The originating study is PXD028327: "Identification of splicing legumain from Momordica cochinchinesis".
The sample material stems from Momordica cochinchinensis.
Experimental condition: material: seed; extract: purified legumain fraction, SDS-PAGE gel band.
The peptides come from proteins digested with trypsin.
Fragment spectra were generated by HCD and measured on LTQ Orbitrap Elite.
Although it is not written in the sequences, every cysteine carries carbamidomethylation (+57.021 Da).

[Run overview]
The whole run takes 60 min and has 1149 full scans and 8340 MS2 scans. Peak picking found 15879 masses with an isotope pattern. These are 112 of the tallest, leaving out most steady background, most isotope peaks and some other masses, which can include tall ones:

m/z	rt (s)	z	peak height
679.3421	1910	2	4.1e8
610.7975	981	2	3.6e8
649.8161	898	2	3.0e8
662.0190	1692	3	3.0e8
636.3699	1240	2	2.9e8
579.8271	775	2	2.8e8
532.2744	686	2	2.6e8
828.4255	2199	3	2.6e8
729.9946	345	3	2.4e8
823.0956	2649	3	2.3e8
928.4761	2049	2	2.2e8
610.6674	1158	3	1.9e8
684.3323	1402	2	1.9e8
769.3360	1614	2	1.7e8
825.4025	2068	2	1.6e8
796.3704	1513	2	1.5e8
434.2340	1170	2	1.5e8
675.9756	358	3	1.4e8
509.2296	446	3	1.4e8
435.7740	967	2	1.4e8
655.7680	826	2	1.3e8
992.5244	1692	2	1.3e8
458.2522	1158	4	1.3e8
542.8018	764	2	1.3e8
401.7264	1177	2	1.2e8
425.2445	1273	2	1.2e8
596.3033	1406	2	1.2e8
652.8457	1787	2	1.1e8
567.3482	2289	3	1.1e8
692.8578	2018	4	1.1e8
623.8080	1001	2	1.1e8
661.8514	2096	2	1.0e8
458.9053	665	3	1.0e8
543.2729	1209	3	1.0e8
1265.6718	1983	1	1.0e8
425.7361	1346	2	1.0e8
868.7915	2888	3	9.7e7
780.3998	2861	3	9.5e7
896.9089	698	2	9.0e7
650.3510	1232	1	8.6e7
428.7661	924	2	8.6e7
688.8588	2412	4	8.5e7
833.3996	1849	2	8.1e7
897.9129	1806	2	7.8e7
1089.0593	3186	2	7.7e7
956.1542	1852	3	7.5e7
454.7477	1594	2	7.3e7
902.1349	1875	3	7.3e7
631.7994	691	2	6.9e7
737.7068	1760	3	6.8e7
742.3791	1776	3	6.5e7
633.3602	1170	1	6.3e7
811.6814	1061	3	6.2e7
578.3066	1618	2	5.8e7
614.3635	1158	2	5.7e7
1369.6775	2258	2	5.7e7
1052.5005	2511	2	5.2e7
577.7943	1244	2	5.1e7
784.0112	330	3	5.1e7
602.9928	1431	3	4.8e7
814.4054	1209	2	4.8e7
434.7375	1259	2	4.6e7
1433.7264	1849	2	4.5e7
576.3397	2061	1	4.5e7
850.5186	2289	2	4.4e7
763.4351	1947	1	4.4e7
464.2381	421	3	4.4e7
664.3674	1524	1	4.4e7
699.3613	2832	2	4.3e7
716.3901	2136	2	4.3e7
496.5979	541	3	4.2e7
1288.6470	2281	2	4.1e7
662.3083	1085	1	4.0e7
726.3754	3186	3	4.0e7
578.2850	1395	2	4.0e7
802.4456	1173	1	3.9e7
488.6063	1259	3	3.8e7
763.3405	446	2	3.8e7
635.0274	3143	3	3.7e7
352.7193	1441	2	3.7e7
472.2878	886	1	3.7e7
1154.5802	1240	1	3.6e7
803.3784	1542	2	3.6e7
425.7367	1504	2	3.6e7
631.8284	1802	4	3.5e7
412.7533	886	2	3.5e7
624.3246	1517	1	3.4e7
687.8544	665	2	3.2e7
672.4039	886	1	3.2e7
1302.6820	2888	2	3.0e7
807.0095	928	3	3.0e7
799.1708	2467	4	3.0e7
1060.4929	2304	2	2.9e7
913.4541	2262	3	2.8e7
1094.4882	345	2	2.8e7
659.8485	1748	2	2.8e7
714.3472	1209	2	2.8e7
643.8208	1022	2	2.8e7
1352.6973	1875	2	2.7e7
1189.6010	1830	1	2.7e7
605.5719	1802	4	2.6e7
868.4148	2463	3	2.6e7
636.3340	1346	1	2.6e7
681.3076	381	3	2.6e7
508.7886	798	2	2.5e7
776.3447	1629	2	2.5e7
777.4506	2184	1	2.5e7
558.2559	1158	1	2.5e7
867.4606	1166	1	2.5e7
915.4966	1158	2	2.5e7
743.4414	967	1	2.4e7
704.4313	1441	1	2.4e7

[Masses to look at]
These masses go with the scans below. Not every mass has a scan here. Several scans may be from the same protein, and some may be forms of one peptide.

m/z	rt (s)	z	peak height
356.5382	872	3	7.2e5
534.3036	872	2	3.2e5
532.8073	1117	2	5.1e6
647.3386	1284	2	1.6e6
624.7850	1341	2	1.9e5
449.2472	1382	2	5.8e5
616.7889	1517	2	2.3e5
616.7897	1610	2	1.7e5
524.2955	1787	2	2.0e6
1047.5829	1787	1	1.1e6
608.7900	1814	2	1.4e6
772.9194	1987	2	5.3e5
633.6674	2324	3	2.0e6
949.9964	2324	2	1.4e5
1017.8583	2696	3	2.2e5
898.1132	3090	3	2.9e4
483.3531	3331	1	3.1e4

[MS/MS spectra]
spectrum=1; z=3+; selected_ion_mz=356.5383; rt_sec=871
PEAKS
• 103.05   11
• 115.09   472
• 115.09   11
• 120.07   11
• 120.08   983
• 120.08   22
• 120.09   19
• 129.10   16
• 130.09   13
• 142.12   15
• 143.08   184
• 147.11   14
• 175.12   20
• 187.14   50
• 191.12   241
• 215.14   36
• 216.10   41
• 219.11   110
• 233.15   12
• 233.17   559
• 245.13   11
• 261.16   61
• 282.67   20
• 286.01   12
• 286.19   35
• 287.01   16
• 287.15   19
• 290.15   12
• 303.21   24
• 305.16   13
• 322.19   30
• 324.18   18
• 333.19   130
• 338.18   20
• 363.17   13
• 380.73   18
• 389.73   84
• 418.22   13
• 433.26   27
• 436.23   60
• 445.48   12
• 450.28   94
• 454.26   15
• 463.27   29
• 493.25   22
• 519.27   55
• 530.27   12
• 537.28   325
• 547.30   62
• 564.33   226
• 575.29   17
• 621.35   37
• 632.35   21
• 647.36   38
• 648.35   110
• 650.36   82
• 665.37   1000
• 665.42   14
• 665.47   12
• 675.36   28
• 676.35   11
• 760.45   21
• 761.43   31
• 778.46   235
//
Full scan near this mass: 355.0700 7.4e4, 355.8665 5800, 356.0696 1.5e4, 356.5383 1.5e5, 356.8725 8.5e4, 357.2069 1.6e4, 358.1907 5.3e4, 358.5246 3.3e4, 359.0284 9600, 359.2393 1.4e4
First choice: AAFITNFRK
Est. probability: 99%
From: Ribosome-inactivating protein momorcochin-S (P20655, Momordica cochinchinensis)
Fragment ions: y5 665.37 | imm F 120.08 | FI-CO internal 233.17 | a2 115.09 | AF-CO internal 191.12 | y6 778.46 | y4 564.33 | b2 143.08 | y5++ 333.19 | AF internal 219.11 | y5-NH3 648.35 | y3 450.28 | y6++ 389.73 | y4-NH3 547.30 | FI internal 261.16 | TNFR internal 519.27 | IT-CO internal 187.14 | TN internal 216.10 | y5-H2O 647.36 | IT internal 215.14 | y2-NH3 286.19 | y6-NH3 761.43 | y7++ 463.27 | y3-NH3 433.26 | y2 303.21 | y6-H2O 760.45 | y4++ 282.67 | y6-H2O++ 380.73 | y5-H2O++ 324.18 | y1-H2O 129.10 | y7-H2O++ 454.26 | y1 147.11 | NFR internal 418.22 | y1-NH3 130.09 | TNF internal 363.17 | b3 290.15

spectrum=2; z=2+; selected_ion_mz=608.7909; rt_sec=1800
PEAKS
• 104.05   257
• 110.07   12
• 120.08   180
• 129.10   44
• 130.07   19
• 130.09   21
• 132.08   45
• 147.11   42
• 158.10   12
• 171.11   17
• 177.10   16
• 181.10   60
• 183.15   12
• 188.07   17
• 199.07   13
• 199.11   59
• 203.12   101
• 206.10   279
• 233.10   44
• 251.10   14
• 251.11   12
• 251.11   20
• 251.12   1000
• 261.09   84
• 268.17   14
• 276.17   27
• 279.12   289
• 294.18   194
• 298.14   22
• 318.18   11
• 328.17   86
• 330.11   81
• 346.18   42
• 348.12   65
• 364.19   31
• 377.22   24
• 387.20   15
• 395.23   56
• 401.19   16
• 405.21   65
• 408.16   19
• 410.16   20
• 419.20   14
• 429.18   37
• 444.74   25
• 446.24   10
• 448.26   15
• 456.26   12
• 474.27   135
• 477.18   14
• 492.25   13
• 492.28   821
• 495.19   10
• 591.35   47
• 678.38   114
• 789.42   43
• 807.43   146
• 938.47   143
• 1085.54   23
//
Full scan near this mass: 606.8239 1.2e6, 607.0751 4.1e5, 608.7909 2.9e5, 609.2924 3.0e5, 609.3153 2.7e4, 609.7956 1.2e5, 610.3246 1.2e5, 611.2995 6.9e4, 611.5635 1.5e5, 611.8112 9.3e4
First choice: MFMESVPTFK
Est. probability: 99%
From: Ferredoxin--NADP reductase, chloroplastic (LOC111015760, A0A6J1D007, Momordica charantia)
Fragment ions: a2 251.12 | y4 492.28 | b2 279.12 | imm M 104.05 | y2 294.18 | imm F 120.08 | y7 807.43 | y8 938.47 | y4-H2O 474.27 | y6 678.38 | PTF-H2O internal 328.17 | ME internal 261.09 | MES-H2O internal 330.11 | MES internal 348.12 | PT-H2O internal 181.10 | PT internal 199.11 | y3 395.23 | y5 591.35 | y1-H2O 129.10 | ME-CO internal 233.10 | y7-H2O 789.42 | y1 147.11 | PTF internal 346.18 | y2-H2O 276.17 | y3-H2O 377.22 | y9 1085.54 | y1-NH3 130.09 | b3 410.16 | FME internal 408.16 | PT-CO internal 171.11 | FMES internal 495.19

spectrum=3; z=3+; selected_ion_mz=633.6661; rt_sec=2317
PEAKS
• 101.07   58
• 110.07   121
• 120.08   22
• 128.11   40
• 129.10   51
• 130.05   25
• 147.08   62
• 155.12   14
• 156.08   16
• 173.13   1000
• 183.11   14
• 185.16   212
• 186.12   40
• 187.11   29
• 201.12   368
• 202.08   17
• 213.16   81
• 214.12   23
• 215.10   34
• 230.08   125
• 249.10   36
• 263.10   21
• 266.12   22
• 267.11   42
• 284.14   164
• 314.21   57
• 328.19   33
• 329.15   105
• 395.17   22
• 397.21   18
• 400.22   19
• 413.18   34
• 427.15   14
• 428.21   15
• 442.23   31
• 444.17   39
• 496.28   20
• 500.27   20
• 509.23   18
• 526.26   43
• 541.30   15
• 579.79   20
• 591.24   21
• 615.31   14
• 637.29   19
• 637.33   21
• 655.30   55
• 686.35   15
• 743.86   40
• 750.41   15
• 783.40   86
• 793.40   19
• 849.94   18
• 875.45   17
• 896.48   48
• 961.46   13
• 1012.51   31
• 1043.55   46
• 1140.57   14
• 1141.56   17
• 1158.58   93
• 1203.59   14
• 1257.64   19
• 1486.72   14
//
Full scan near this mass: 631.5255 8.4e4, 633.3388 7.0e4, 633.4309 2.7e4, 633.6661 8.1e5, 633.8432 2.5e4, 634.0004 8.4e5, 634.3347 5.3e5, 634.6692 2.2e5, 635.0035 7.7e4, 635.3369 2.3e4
First choice: TVLVDNVDFLKELEHQ
Est. probability: 99%
From: a variant or close relative of Lactoylglutathione lyase (LOC111012318, A0A6J1CMF4, Momordica charantia)
Fragment ions: a2 173.13 | b2 201.12 | VL-CO internal 185.16 | y2 284.14 | DN internal 230.08 | imm H 110.07 | VDN internal 329.15 | y9 1158.58 | y6 783.40 | VL internal 213.16 | y1 147.08 | imm Q 101.07 | b3 314.21 | y5 655.30 | y7 896.48 | y8 1043.55 | y4 526.26 | y2-NH3 267.11 | y12++ 743.86 | NV-CO internal 186.12 | DNVD internal 444.17 | y3 413.18 | VD internal 215.10 | LVD internal 328.19 | LVDN internal 442.23 | VD-CO internal 187.11 | y1-NH3 130.05 | NV internal 214.12 | imm F 120.08 | y2-H2O 266.12 | y3-H2O 395.17 | DF internal 263.10 | KELE internal 500.27 | y9++ 579.79 | y10 1257.64 | y13++ 793.40 | y5-H2O 637.29 | y4-NH3 509.23 | y14++ 849.94 | y9-NH3 1141.56 | DN-CO internal 202.08 | VDNV internal 428.21 | y11++ 686.35 | y12 1486.72 | b2-H2O 183.11 | y9-H2O 1140.57

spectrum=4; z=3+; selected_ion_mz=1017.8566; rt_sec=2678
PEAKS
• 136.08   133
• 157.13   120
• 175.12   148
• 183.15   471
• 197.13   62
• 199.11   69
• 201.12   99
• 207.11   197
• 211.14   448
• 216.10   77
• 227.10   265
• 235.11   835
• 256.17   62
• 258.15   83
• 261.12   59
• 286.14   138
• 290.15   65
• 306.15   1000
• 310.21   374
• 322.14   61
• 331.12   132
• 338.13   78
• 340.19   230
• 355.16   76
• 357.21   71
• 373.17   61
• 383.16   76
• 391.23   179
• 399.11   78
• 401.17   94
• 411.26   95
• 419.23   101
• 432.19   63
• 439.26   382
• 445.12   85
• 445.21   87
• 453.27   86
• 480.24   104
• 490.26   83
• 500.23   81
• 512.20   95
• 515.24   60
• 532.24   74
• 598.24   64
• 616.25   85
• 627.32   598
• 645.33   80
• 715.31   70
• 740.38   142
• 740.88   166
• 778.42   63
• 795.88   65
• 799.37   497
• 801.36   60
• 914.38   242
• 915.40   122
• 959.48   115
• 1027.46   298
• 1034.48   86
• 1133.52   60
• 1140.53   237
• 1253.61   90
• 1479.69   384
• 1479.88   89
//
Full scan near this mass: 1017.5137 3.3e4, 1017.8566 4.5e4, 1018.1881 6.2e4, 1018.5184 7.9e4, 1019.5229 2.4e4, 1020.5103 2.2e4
First choice: YAAISQDNGLVPIVEPEILLDGDHSIDR via the M+2 peak
Est. probability: 50%
Close rivals: YAAISQDN[+0.9840]GLVPIVEPEILLDGDHSIDR via the M+1 peak (35%); other (15%)
The extra dalton could be deamidation or an isotope peak.
From: Fructose-bisphosphate aldolase (LOC111020058, A0A6J1DHB9, Momordica charantia)
Fragment ions for the leading candidate: b3 306.15 | b2 235.11 | y5 627.32 | y7 799.37 | PIVE internal 439.26 | LVP internal 310.21 | PEI internal 340.19 | a2 207.11 | a4 391.23 | y13++ 13C 740.88 | y1 175.12 | y13++ 740.38 | LDG internal 286.14 | imm Y 136.08 | SQD internal 331.12 | b4 419.23 | LDGD internal 401.17 | PEIL internal 453.27 | y4 490.26 | y2 290.15 | AAI internal 256.17

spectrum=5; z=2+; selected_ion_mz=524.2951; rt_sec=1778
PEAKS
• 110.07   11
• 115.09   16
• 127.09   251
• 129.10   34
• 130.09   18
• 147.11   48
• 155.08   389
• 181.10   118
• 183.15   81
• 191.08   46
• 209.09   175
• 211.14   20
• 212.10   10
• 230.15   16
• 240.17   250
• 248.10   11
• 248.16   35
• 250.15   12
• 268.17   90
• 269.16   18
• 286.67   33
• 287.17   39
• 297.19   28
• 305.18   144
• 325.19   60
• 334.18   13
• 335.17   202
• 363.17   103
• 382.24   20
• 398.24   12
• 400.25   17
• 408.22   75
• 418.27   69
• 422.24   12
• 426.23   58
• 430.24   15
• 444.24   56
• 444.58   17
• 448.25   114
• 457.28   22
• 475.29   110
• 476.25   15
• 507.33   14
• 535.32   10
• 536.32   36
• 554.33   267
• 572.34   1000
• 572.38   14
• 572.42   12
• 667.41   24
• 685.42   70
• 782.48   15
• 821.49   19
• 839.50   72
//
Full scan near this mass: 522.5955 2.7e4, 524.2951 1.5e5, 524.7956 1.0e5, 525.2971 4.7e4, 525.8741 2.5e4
First choice: [-17.0265]-QPGPLPGLGTK
Est. probability: 99%
From: Lactoylglutathione lyase (LOC111012318, A0A6J1CMF4, Momordica charantia)
Fragment ions: y6 572.34 | PG internal 155.08 | y6-H2O 554.33 | PG-CO internal 127.09 | a4 335.17 | b2 209.09 | y3 305.18 | a2 181.10 | a5 448.25 | y5 475.29 | b4 363.17 | GPL internal 268.17 | PL-CO internal 183.15 | y9 839.50 | y7 685.42 | y4 418.27 | PGLG internal 325.19 | PGLGT internal 426.23 | y1 147.11 | b2-H2O 191.08 | y3-H2O 287.17 | y2 248.16 | y1-H2O 129.10 | y6++ 286.67 | y7-H2O 667.41 | y5-H2O 457.28 | PL internal 211.14 | y9-H2O 821.49 | y1-NH3 130.09 | y4-H2O 400.25 | y2-H2O 230.15 | b5 476.25 | y8 782.48 | b3-H2O 248.10 | PLPGLG internal 535.32

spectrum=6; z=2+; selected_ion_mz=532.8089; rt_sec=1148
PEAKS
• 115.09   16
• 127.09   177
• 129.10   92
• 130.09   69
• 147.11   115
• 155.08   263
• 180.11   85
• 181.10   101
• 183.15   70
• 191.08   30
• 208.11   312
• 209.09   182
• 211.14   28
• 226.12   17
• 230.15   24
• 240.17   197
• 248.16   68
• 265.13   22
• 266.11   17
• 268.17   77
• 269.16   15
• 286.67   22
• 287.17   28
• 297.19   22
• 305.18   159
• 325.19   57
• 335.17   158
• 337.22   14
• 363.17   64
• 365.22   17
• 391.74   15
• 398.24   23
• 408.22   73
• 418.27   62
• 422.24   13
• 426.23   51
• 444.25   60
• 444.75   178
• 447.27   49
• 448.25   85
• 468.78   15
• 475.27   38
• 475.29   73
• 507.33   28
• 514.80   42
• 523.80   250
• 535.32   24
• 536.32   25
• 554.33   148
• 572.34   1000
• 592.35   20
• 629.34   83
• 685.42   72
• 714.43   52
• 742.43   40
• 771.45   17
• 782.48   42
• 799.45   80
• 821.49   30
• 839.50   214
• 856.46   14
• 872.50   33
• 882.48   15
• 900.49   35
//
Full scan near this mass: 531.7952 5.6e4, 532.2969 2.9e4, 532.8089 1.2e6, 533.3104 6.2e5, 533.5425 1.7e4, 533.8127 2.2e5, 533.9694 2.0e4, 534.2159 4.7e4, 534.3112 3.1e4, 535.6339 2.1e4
Compared with scan 5, this peptide measures about 17.03 Da heavier. The peaks in common include scan 5's y3, y4, y5, y6, y6++, y7, y8 and y9. Moved by the same mass: scan 5's b2 to 226.12.
First choice: QPGPLPGLGTK
Est. probability: 99%
From: Lactoylglutathione lyase (LOC111012318, A0A6J1CMF4, Momordica charantia)
Fragment ions: y6 572.34 | b2-H2O 208.11 | PG internal 155.08 | precursor-H2O++ 523.80 | y9 839.50 | b2-NH3 209.09 | PG-CO internal 127.09 | y3 305.18 | y6-H2O 554.33 | y1 147.11 | y1-H2O 129.10 | b7-H2O 629.34 | b9-H2O 799.45 | GPL internal 268.17 | y5 475.29 | y7 685.42 | PL-CO internal 183.15 | y1-NH3 130.09 | y2 248.16 | b4-NH3 363.17 | y4 418.27 | PGLG internal 325.19 | PGLGT internal 426.23 | y8 782.48 | b8-H2O 742.43 | b5-H2O 475.27 | b10-H2O 900.49 | y9-H2O 821.49 | PL internal 211.14 | y3-H2O 287.17 | PLPGLG internal 535.32 | y2-H2O 230.15 | b3-H2O 265.13 | y6++ 286.67 | b3-NH3 266.11 | b2 226.12 | PGPL internal 365.22 | y10++ 468.78 | y8++ 391.74

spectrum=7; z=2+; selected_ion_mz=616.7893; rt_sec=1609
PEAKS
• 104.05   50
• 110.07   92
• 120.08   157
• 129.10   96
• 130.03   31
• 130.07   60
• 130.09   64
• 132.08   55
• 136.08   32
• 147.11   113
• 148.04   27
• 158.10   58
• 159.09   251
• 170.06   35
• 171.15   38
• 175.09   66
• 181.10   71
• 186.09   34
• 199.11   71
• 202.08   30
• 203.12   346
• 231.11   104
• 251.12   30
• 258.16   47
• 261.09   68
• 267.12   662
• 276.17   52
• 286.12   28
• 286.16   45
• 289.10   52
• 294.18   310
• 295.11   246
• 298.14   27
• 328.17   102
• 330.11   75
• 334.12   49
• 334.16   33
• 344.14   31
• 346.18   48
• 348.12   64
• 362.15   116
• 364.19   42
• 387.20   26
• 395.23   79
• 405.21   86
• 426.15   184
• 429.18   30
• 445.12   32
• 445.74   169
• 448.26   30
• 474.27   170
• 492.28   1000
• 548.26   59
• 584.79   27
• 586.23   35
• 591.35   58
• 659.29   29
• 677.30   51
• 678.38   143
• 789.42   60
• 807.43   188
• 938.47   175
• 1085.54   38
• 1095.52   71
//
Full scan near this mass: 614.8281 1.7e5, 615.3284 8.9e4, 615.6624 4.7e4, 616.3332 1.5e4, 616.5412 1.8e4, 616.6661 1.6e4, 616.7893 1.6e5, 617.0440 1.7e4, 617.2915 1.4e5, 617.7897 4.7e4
Compared with scan 2, this peptide measures about 16.00 Da heavier. The peaks in common include scan 2's y2, y3, y4, y5, y6, y7, y8 and y9. Moved by the same mass: that scan's b2 to 295.11, b3 to 426.15.
First choice: M[+15.9949]FMESVPTFK
Est. probability: 99%
From: Ferredoxin--NADP reductase, chloroplastic (LOC111015760, A0A6J1D007, Momordica charantia)
Fragment ions: y4 492.28 | a2 267.12 | y2 294.18 | b2 295.11 | y7 807.43 | b3 426.15 | y8 938.47 | y4-H2O 474.27 | imm F 120.08 | y6 678.38 | b3-CH4SO 362.15 | y1 147.11 | b2-CH4SO 231.11 | PTF-H2O internal 328.17 | y1-H2O 129.10 | y3 395.23 | MES-H2O internal 330.11 | PT-H2O internal 181.10 | PT internal 199.11 | ME internal 261.09 | y1-NH3 130.09 | MES internal 348.12 | y7-H2O 789.42 | y5 591.35 | y2-H2O 276.17 | b6-CH4SO 677.30 | imm M 104.05 | PTF internal 346.18 | y9 1085.54 | precursor-CH4SO++ 584.79

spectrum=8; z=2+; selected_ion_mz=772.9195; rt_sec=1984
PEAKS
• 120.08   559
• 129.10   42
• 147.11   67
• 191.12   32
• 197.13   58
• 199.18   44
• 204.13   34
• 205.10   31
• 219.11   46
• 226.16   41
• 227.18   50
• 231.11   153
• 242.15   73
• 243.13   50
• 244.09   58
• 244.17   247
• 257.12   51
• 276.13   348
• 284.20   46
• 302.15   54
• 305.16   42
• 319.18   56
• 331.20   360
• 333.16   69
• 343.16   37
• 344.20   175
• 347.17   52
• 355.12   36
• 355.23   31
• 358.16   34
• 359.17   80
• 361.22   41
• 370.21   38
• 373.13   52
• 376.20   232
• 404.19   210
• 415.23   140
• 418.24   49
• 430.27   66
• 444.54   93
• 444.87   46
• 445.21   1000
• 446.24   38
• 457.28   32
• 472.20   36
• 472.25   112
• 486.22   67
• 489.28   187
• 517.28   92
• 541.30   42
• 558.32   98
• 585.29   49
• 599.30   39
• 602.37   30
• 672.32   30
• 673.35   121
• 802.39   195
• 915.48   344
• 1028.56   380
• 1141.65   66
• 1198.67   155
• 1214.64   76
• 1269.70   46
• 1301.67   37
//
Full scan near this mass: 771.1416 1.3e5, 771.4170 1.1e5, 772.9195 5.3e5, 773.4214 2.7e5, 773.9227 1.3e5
First choice: AGFAGIILEDQVSPK
Est. probability: 50%
Close rivals: AGFAGILLEDQVSPK (50%)
The sequence fits with Ile and with Leu.
From: Uncharacterized protein LOC111009259 isoform X1 (LOC111009259, A0A6J1C865, Momordica charantia)
Fragment ions for the leading candidate: imm F 120.08 | y9 1028.56 | y3 331.20 | b3 276.13 | y8 915.48 | y2 244.17 | a5 376.20 | b5 404.19 | y7 802.39 | a6 489.28 | y11 1198.67 | y6 673.35 | y5 558.32 | b6 517.28 | b12 1214.64 | AGI internal 242.15 | GFAG internal 333.16 | y1 147.11 | LEDQ internal 486.22 | y10 1141.65 | y4 430.27 | DQ internal 244.09 | a4 319.18 | b4 347.17 | EDQ internal 373.13 | II internal 227.18 | LE internal 243.13 | GII internal 284.20 | FA internal 219.11 | y12 1269.70 | II-CO internal 199.18 | y5-NH3 541.30 | y1-H2O 129.10 | y2-H2O 226.16 | b13 1301.67 | DQV internal 343.16 | EDQV internal 472.20 | EDQ-H2O internal 355.12 | LED internal 358.16 | FA-CO internal 191.12 | GF internal 205.10 | AGII internal 355.23

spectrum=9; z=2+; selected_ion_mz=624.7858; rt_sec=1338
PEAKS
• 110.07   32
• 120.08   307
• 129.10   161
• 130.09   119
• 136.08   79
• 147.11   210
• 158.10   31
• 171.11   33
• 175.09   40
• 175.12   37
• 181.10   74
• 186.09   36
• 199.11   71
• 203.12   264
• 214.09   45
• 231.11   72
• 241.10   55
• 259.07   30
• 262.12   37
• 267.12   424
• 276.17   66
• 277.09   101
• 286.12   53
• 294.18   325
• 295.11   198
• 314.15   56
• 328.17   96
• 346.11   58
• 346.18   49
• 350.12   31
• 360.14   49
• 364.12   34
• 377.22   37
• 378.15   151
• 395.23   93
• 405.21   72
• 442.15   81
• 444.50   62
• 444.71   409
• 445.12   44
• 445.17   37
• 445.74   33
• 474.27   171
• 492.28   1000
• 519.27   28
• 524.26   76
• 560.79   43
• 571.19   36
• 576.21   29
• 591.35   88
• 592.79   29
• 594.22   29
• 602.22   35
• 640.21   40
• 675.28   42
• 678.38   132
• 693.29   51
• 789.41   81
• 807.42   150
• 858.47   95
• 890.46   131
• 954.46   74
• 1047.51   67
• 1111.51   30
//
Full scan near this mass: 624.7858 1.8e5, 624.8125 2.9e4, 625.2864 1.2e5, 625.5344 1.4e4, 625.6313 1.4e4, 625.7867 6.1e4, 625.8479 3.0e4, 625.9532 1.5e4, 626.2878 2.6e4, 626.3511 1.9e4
Relative to scan 7, the neutral mass is about 15.99 Da heavier. The peaks in common include that scan's b2, y1, y2, y3, y4, y5, y6 and y7. Moved by the same mass: that scan's b3 to 442.15, y8 to 954.46.
First choice: M[+15.9949]FM[+15.9949]ESVPTFK
Est. probability: 99%
From: Ferredoxin--NADP reductase, chloroplastic (LOC111015760, A0A6J1D007, Momordica charantia)
Fragment ions: y4 492.28 | a2 267.12 | y2 294.18 | imm F 120.08 | y1 147.11 | b2 295.11 | y4-H2O 474.27 | y1-H2O 129.10 | b3-CH4SO 378.15 | y7 807.42 | y6 678.38 | y8-CH4SO 890.46 | y1-NH3 130.09 | M[+15.9949]E internal 277.09 | PTF-H2O internal 328.17 | y3 395.23 | y5 591.35 | y7-H2O 789.41 | b3 442.15 | PT-H2O internal 181.10 | y8 954.46 | b2-CH4SO 231.11 | PT internal 199.11 | y2-H2O 276.17 | M[+15.9949]ES-H2O internal 346.11 | b6-CH4SO 693.29 | PTF internal 346.18 | b5-H2O 640.21 | y3-H2O 377.22 | b4 571.19 | M[+15.9949]ES internal 364.12 | PT-CO internal 171.11 | M[+15.9949]E-H2O internal 259.07 | precursor-CH4SO++ 592.79 | b5-CH4SO 594.22

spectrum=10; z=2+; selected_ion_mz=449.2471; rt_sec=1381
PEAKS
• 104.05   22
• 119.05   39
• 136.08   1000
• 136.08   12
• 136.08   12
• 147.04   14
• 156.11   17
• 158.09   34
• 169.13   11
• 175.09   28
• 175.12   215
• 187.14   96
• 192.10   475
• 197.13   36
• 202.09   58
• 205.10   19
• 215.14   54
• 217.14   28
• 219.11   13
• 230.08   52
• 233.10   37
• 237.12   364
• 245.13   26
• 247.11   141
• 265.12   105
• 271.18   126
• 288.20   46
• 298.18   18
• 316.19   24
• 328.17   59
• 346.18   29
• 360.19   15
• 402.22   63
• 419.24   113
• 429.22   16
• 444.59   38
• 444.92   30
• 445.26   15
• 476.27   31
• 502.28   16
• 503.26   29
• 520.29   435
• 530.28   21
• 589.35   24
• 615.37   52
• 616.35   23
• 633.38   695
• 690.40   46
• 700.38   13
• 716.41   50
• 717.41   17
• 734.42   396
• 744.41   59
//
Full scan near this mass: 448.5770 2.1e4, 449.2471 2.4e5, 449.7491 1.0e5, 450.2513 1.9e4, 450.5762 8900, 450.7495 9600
First choice: YTLTMLR
Est. probability: 99%
From: Fructose-bisphosphate aldolase (LOC111020058, A0A6J1DHB9, Momordica charantia)
Fragment ions: imm Y 136.08 | y5 633.38 | y4 520.29 | y6 734.42 | a2 237.12 | y1 175.12 | b2-H2O 247.11 | y2-NH3 271.18 | y3 419.24 | b2 265.12 | TL-CO internal 187.14 | y3-NH3 402.22 | LTM-H2O internal 328.17 | TL internal 215.14 | y5-H2O 615.37 | y6-H2O 716.41 | y2 288.20 | TM internal 233.10 | TL-H2O internal 197.13 | y1-NH3 158.09 | LTM internal 346.18 | y4-NH3 503.26 | ML-CO internal 217.14 | ML internal 245.13 | TLT internal 316.19 | y5-NH3 616.35 | imm M 104.05 | TM-CO internal 205.10 | TLT-H2O internal 298.18 | y4-H2O 502.28 | b3-H2O 360.19

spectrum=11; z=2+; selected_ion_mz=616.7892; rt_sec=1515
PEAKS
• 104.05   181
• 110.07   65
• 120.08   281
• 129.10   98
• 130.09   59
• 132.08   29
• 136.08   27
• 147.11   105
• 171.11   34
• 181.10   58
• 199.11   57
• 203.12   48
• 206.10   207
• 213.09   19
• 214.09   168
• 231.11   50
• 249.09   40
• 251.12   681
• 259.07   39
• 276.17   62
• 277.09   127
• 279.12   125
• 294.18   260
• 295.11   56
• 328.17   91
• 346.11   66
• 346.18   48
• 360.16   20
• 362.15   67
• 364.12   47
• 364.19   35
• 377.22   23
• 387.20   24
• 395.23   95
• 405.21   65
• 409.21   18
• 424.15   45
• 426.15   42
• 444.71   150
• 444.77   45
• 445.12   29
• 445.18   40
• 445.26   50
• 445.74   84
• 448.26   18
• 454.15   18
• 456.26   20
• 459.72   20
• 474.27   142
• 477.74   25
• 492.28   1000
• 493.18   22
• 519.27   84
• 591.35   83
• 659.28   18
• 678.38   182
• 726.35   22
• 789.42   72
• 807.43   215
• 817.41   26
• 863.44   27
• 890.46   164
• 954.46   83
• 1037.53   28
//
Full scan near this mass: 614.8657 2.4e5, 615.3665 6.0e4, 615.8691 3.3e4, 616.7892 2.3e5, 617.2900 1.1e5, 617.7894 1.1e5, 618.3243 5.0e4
The same precursor as scan 7, but 2 min earlier. A modification may sit on another residue here, which would move the fragments between the two sites. Recurring here: that scan's b3, y1, y2, y3, y4, y5, y6 and y7.
First choice: MFM[+15.9949]ESVPTFK
Est. probability: 99%
From: Ferredoxin--NADP reductase, chloroplastic (LOC111015760, A0A6J1D007, Momordica charantia)
Fragment ions: y4 492.28 | a2 251.12 | imm F 120.08 | y2 294.18 | y7 807.43 | y6 678.38 | imm M 104.05 | y8-CH4SO 890.46 | y4-H2O 474.27 | M[+15.9949]E internal 277.09 | b2 279.12 | y1 147.11 | y1-H2O 129.10 | y3 395.23 | PTF-H2O internal 328.17 | y8-CH4SO++ 445.74 | y5 591.35 | y8 954.46 | y7-H2O 789.42 | b3-CH4SO 362.15 | M[+15.9949]ES-H2O internal 346.11 | y2-H2O 276.17 | y1-NH3 130.09 | PT-H2O internal 181.10 | PT internal 199.11 | FM[+15.9949] internal 295.11 | PTF internal 346.18 | M[+15.9949]ES internal 364.12 | FM[+15.9949]E internal 424.15 | b3 426.15 | M[+15.9949]E-CO internal 249.09 | M[+15.9949]E-H2O internal 259.07 | PT-CO internal 171.11 | y9-CH4SO 1037.53 | y8++ 477.74 | y3-H2O 377.22

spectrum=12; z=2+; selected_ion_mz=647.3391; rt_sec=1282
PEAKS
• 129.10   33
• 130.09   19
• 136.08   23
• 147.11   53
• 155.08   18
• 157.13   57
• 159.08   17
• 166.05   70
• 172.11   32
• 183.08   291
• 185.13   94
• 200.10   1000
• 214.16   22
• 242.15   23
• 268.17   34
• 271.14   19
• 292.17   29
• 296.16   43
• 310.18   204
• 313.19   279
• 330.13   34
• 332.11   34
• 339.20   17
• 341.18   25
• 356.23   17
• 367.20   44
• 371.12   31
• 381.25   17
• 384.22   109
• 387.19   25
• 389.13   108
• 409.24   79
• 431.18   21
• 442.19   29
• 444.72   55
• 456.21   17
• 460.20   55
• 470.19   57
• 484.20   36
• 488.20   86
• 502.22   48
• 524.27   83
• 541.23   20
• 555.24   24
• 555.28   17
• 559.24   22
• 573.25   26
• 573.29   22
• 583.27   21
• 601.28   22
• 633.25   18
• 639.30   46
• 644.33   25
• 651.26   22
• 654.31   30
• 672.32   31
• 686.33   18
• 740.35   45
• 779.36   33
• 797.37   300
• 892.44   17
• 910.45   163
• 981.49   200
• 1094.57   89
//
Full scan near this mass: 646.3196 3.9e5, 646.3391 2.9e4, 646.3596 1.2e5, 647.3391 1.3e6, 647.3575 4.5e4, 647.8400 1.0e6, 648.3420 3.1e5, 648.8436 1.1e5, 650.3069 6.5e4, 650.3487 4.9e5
First choice: AQIAIGTDDVYK
Est. probability: 99%
From: Lactoylglutathione lyase (LOC111012318, A0A6J1CMF4, Momordica charantia)
Fragment ions: b2 200.10 | y7 797.37 | b2-NH3 183.08 | b3 313.19 | y2 310.18 | y9 981.49 | y8 910.45 | b4 384.22 | GTDD internal 389.13 | IA internal 185.13 | y10 1094.57 | y4 524.27 | y3 409.24 | IA-CO internal 157.13 | y1 147.11 | y5 639.30 | y6 740.35 | b4-NH3 367.20 | b3-NH3 296.16 | DDV internal 330.13 | TDD internal 332.11 | y7-H2O 779.36 | y1-H2O 129.10 | a2 172.11 | y2-H2O 292.17 | IGTD internal 387.19 | imm Y 136.08 | QI internal 242.15 | QI-CO internal 214.16 | TDDV internal 431.18 | y1-NH3 130.09 | y8-H2O 892.44 | GT internal 159.08 | a4 356.23

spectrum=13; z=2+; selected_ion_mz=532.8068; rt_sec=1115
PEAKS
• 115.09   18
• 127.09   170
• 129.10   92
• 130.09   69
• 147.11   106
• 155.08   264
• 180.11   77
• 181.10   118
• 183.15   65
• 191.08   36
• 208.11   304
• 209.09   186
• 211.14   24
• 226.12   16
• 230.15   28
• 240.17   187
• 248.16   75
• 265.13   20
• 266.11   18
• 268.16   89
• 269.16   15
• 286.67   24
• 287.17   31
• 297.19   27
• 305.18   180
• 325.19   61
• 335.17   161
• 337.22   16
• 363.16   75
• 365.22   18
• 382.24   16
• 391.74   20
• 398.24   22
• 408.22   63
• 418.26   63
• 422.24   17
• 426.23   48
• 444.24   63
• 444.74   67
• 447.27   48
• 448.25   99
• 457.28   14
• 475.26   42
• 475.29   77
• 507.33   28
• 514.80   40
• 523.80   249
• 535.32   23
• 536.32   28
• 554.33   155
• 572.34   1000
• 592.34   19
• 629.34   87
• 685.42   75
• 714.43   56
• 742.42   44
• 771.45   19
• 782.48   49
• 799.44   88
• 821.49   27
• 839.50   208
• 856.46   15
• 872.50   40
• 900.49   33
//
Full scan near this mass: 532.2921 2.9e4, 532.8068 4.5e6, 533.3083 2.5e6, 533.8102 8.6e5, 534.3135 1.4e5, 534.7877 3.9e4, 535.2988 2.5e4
The same precursor as scan 6. Recurring here: that scan's y4, y5, y6, y6++, y7, y8, y8++ and y9.
First choice: QPGPLPGLGTK
Est. probability: 99%
From: Lactoylglutathione lyase (LOC111012318, A0A6J1CMF4, Momordica charantia)
Fragment ions: y6 572.34 | b2-H2O 208.11 | PG internal 155.08 | precursor-H2O++ 523.80 | y9 839.50 | b2-NH3 209.09 | y3 305.18 | PG-CO internal 127.09 | y6-H2O 554.33 | y1 147.11 | y1-H2O 129.10 | GPL internal 268.16 | b9-H2O 799.44 | b7-H2O 629.34 | y5 475.29 | y2 248.16 | y7 685.42 | b4-NH3 363.16 | y1-NH3 130.09 | PL-CO internal 183.15 | y4 418.26 | PGLG internal 325.19 | y8 782.48 | PGLGT internal 426.23 | b8-H2O 742.42 | b5-H2O 475.26 | b10-H2O 900.49 | y3-H2O 287.17 | y2-H2O 230.15 | y9-H2O 821.49 | PL internal 211.14 | y6++ 286.67 | PLPGLG internal 535.32 | y8++ 391.74 | b3-H2O 265.13 | PGPL internal 365.22 | b3-NH3 266.11 | b2 226.12 | y5-H2O 457.28

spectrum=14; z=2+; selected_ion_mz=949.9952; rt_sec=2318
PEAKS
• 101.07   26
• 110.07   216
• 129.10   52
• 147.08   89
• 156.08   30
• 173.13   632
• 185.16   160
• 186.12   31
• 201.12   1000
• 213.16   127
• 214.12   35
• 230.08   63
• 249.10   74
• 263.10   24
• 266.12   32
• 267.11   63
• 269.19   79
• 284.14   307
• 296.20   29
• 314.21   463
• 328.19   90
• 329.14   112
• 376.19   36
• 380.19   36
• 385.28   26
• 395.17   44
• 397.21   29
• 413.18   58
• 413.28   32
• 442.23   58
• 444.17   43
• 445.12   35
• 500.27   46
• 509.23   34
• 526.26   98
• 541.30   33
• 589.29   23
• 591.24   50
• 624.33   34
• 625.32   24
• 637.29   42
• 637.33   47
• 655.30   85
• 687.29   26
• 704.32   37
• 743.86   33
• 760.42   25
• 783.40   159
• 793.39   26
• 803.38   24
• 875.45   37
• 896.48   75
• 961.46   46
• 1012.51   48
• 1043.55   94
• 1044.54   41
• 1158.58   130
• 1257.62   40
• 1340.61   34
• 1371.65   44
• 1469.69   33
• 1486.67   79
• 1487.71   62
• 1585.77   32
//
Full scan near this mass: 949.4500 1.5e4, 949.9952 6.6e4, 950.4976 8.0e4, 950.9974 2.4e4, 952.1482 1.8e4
Same neutral mass as scan 3, in a different charge state and at about the same time. The peaks in common include that scan's y3, y4, y5, y6, y7, y8, y9 and y12++.
First choice: TVLVDNVDFLKELEHQ
Est. probability: 99%
From: a variant or close relative of Lactoylglutathione lyase (LOC111012318, A0A6J1CMF4, Momordica charantia)
Fragment ions: b2 201.12 | a2 173.13 | b3 314.21 | y2 284.14 | imm H 110.07 | VL-CO internal 185.16 | y6 783.40 | y9 1158.58 | VL internal 213.16 | VDN internal 329.14 | y4 526.26 | y8 1043.55 | LVD internal 328.19 | y1 147.08 | y5 655.30 | y7 896.48 | y2-NH3 267.11 | DN internal 230.08 | y3 413.18 | LVDN internal 442.23 | KELE internal 500.27 | y3-H2O 395.17 | DNVD internal 444.17 | y5-H2O 637.29 | DFL internal 376.19 | LEH internal 380.19 | NV internal 214.12 | b6-H2O 624.33 | y4-NH3 509.23 | y12-NH3 1469.69 | y12++ 743.86 | b4 413.28 | y13 1585.77 | y2-H2O 266.12 | NV-CO internal 186.12 | b3-H2O 296.20 | a4 385.28 | imm Q 101.07 | DF internal 263.10 | b6-NH3 625.32

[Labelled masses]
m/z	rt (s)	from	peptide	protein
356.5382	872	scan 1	AAFITNFRK	Ribosome-inactivating protein momorcochin-S (P20655)
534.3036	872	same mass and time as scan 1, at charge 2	AAFITNFRK	Ribosome-inactivating protein momorcochin-S (P20655)
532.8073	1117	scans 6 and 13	QPGPLPGLGTK	Lactoylglutathione lyase (A0A6J1CMF4)
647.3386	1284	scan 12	AQIAIGTDDVYK	Lactoylglutathione lyase (A0A6J1CMF4)
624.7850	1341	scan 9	M[+15.9949]FM[+15.9949]ESVPTFK	Ferredoxin--NADP reductase, chloroplastic (A0A6J1D007)
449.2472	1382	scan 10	YTLTMLR	Fructose-bisphosphate aldolase (A0A6J1DHB9)
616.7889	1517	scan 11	MFM[+15.9949]ESVPTFK	Ferredoxin--NADP reductase, chloroplastic (A0A6J1D007)
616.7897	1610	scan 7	M[+15.9949]FMESVPTFK	Ferredoxin--NADP reductase, chloroplastic (A0A6J1D007)
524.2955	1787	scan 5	[-17.0265]-QPGPLPGLGTK	Lactoylglutathione lyase (A0A6J1CMF4)
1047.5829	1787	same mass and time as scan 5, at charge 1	[-17.0265]-QPGPLPGLGTK	Lactoylglutathione lyase (A0A6J1CMF4)
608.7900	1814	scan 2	MFMESVPTFK	Ferredoxin--NADP reductase, chloroplastic (A0A6J1D007)
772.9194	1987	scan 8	AGFAGIILEDQVSPK (I or L uncertain)	Uncharacterized protein LOC111009259 isoform X1 (A0A6J1C865)
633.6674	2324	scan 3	TVLVDNVDFLKELEHQ	a variant or close relative of Lactoylglutathione lyase (A0A6J1CMF4)
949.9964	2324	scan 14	TVLVDNVDFLKELEHQ	a variant or close relative of Lactoylglutathione lyase (A0A6J1CMF4)
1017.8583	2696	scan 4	YAAISQDNGLVPIVEPEILLDGDHSIDR via the M+2 peak (uncertain)	Fructose-bisphosphate aldolase (A0A6J1DHB9)
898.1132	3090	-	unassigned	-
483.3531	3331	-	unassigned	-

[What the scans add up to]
- Scans 3, 5, 6, 12, 13 and 14: 3 peptides of Lactoylglutathione lyase (LOC111012318, A0A6J1CMF4, Momordica charantia) or of its close relatives.
- Scans 4 and 10: 2 peptides of Fructose-bisphosphate aldolase (LOC111020058, A0A6J1DHB9, Momordica charantia). These scans cover residues 203-230 and 281-287 of its 390 residues.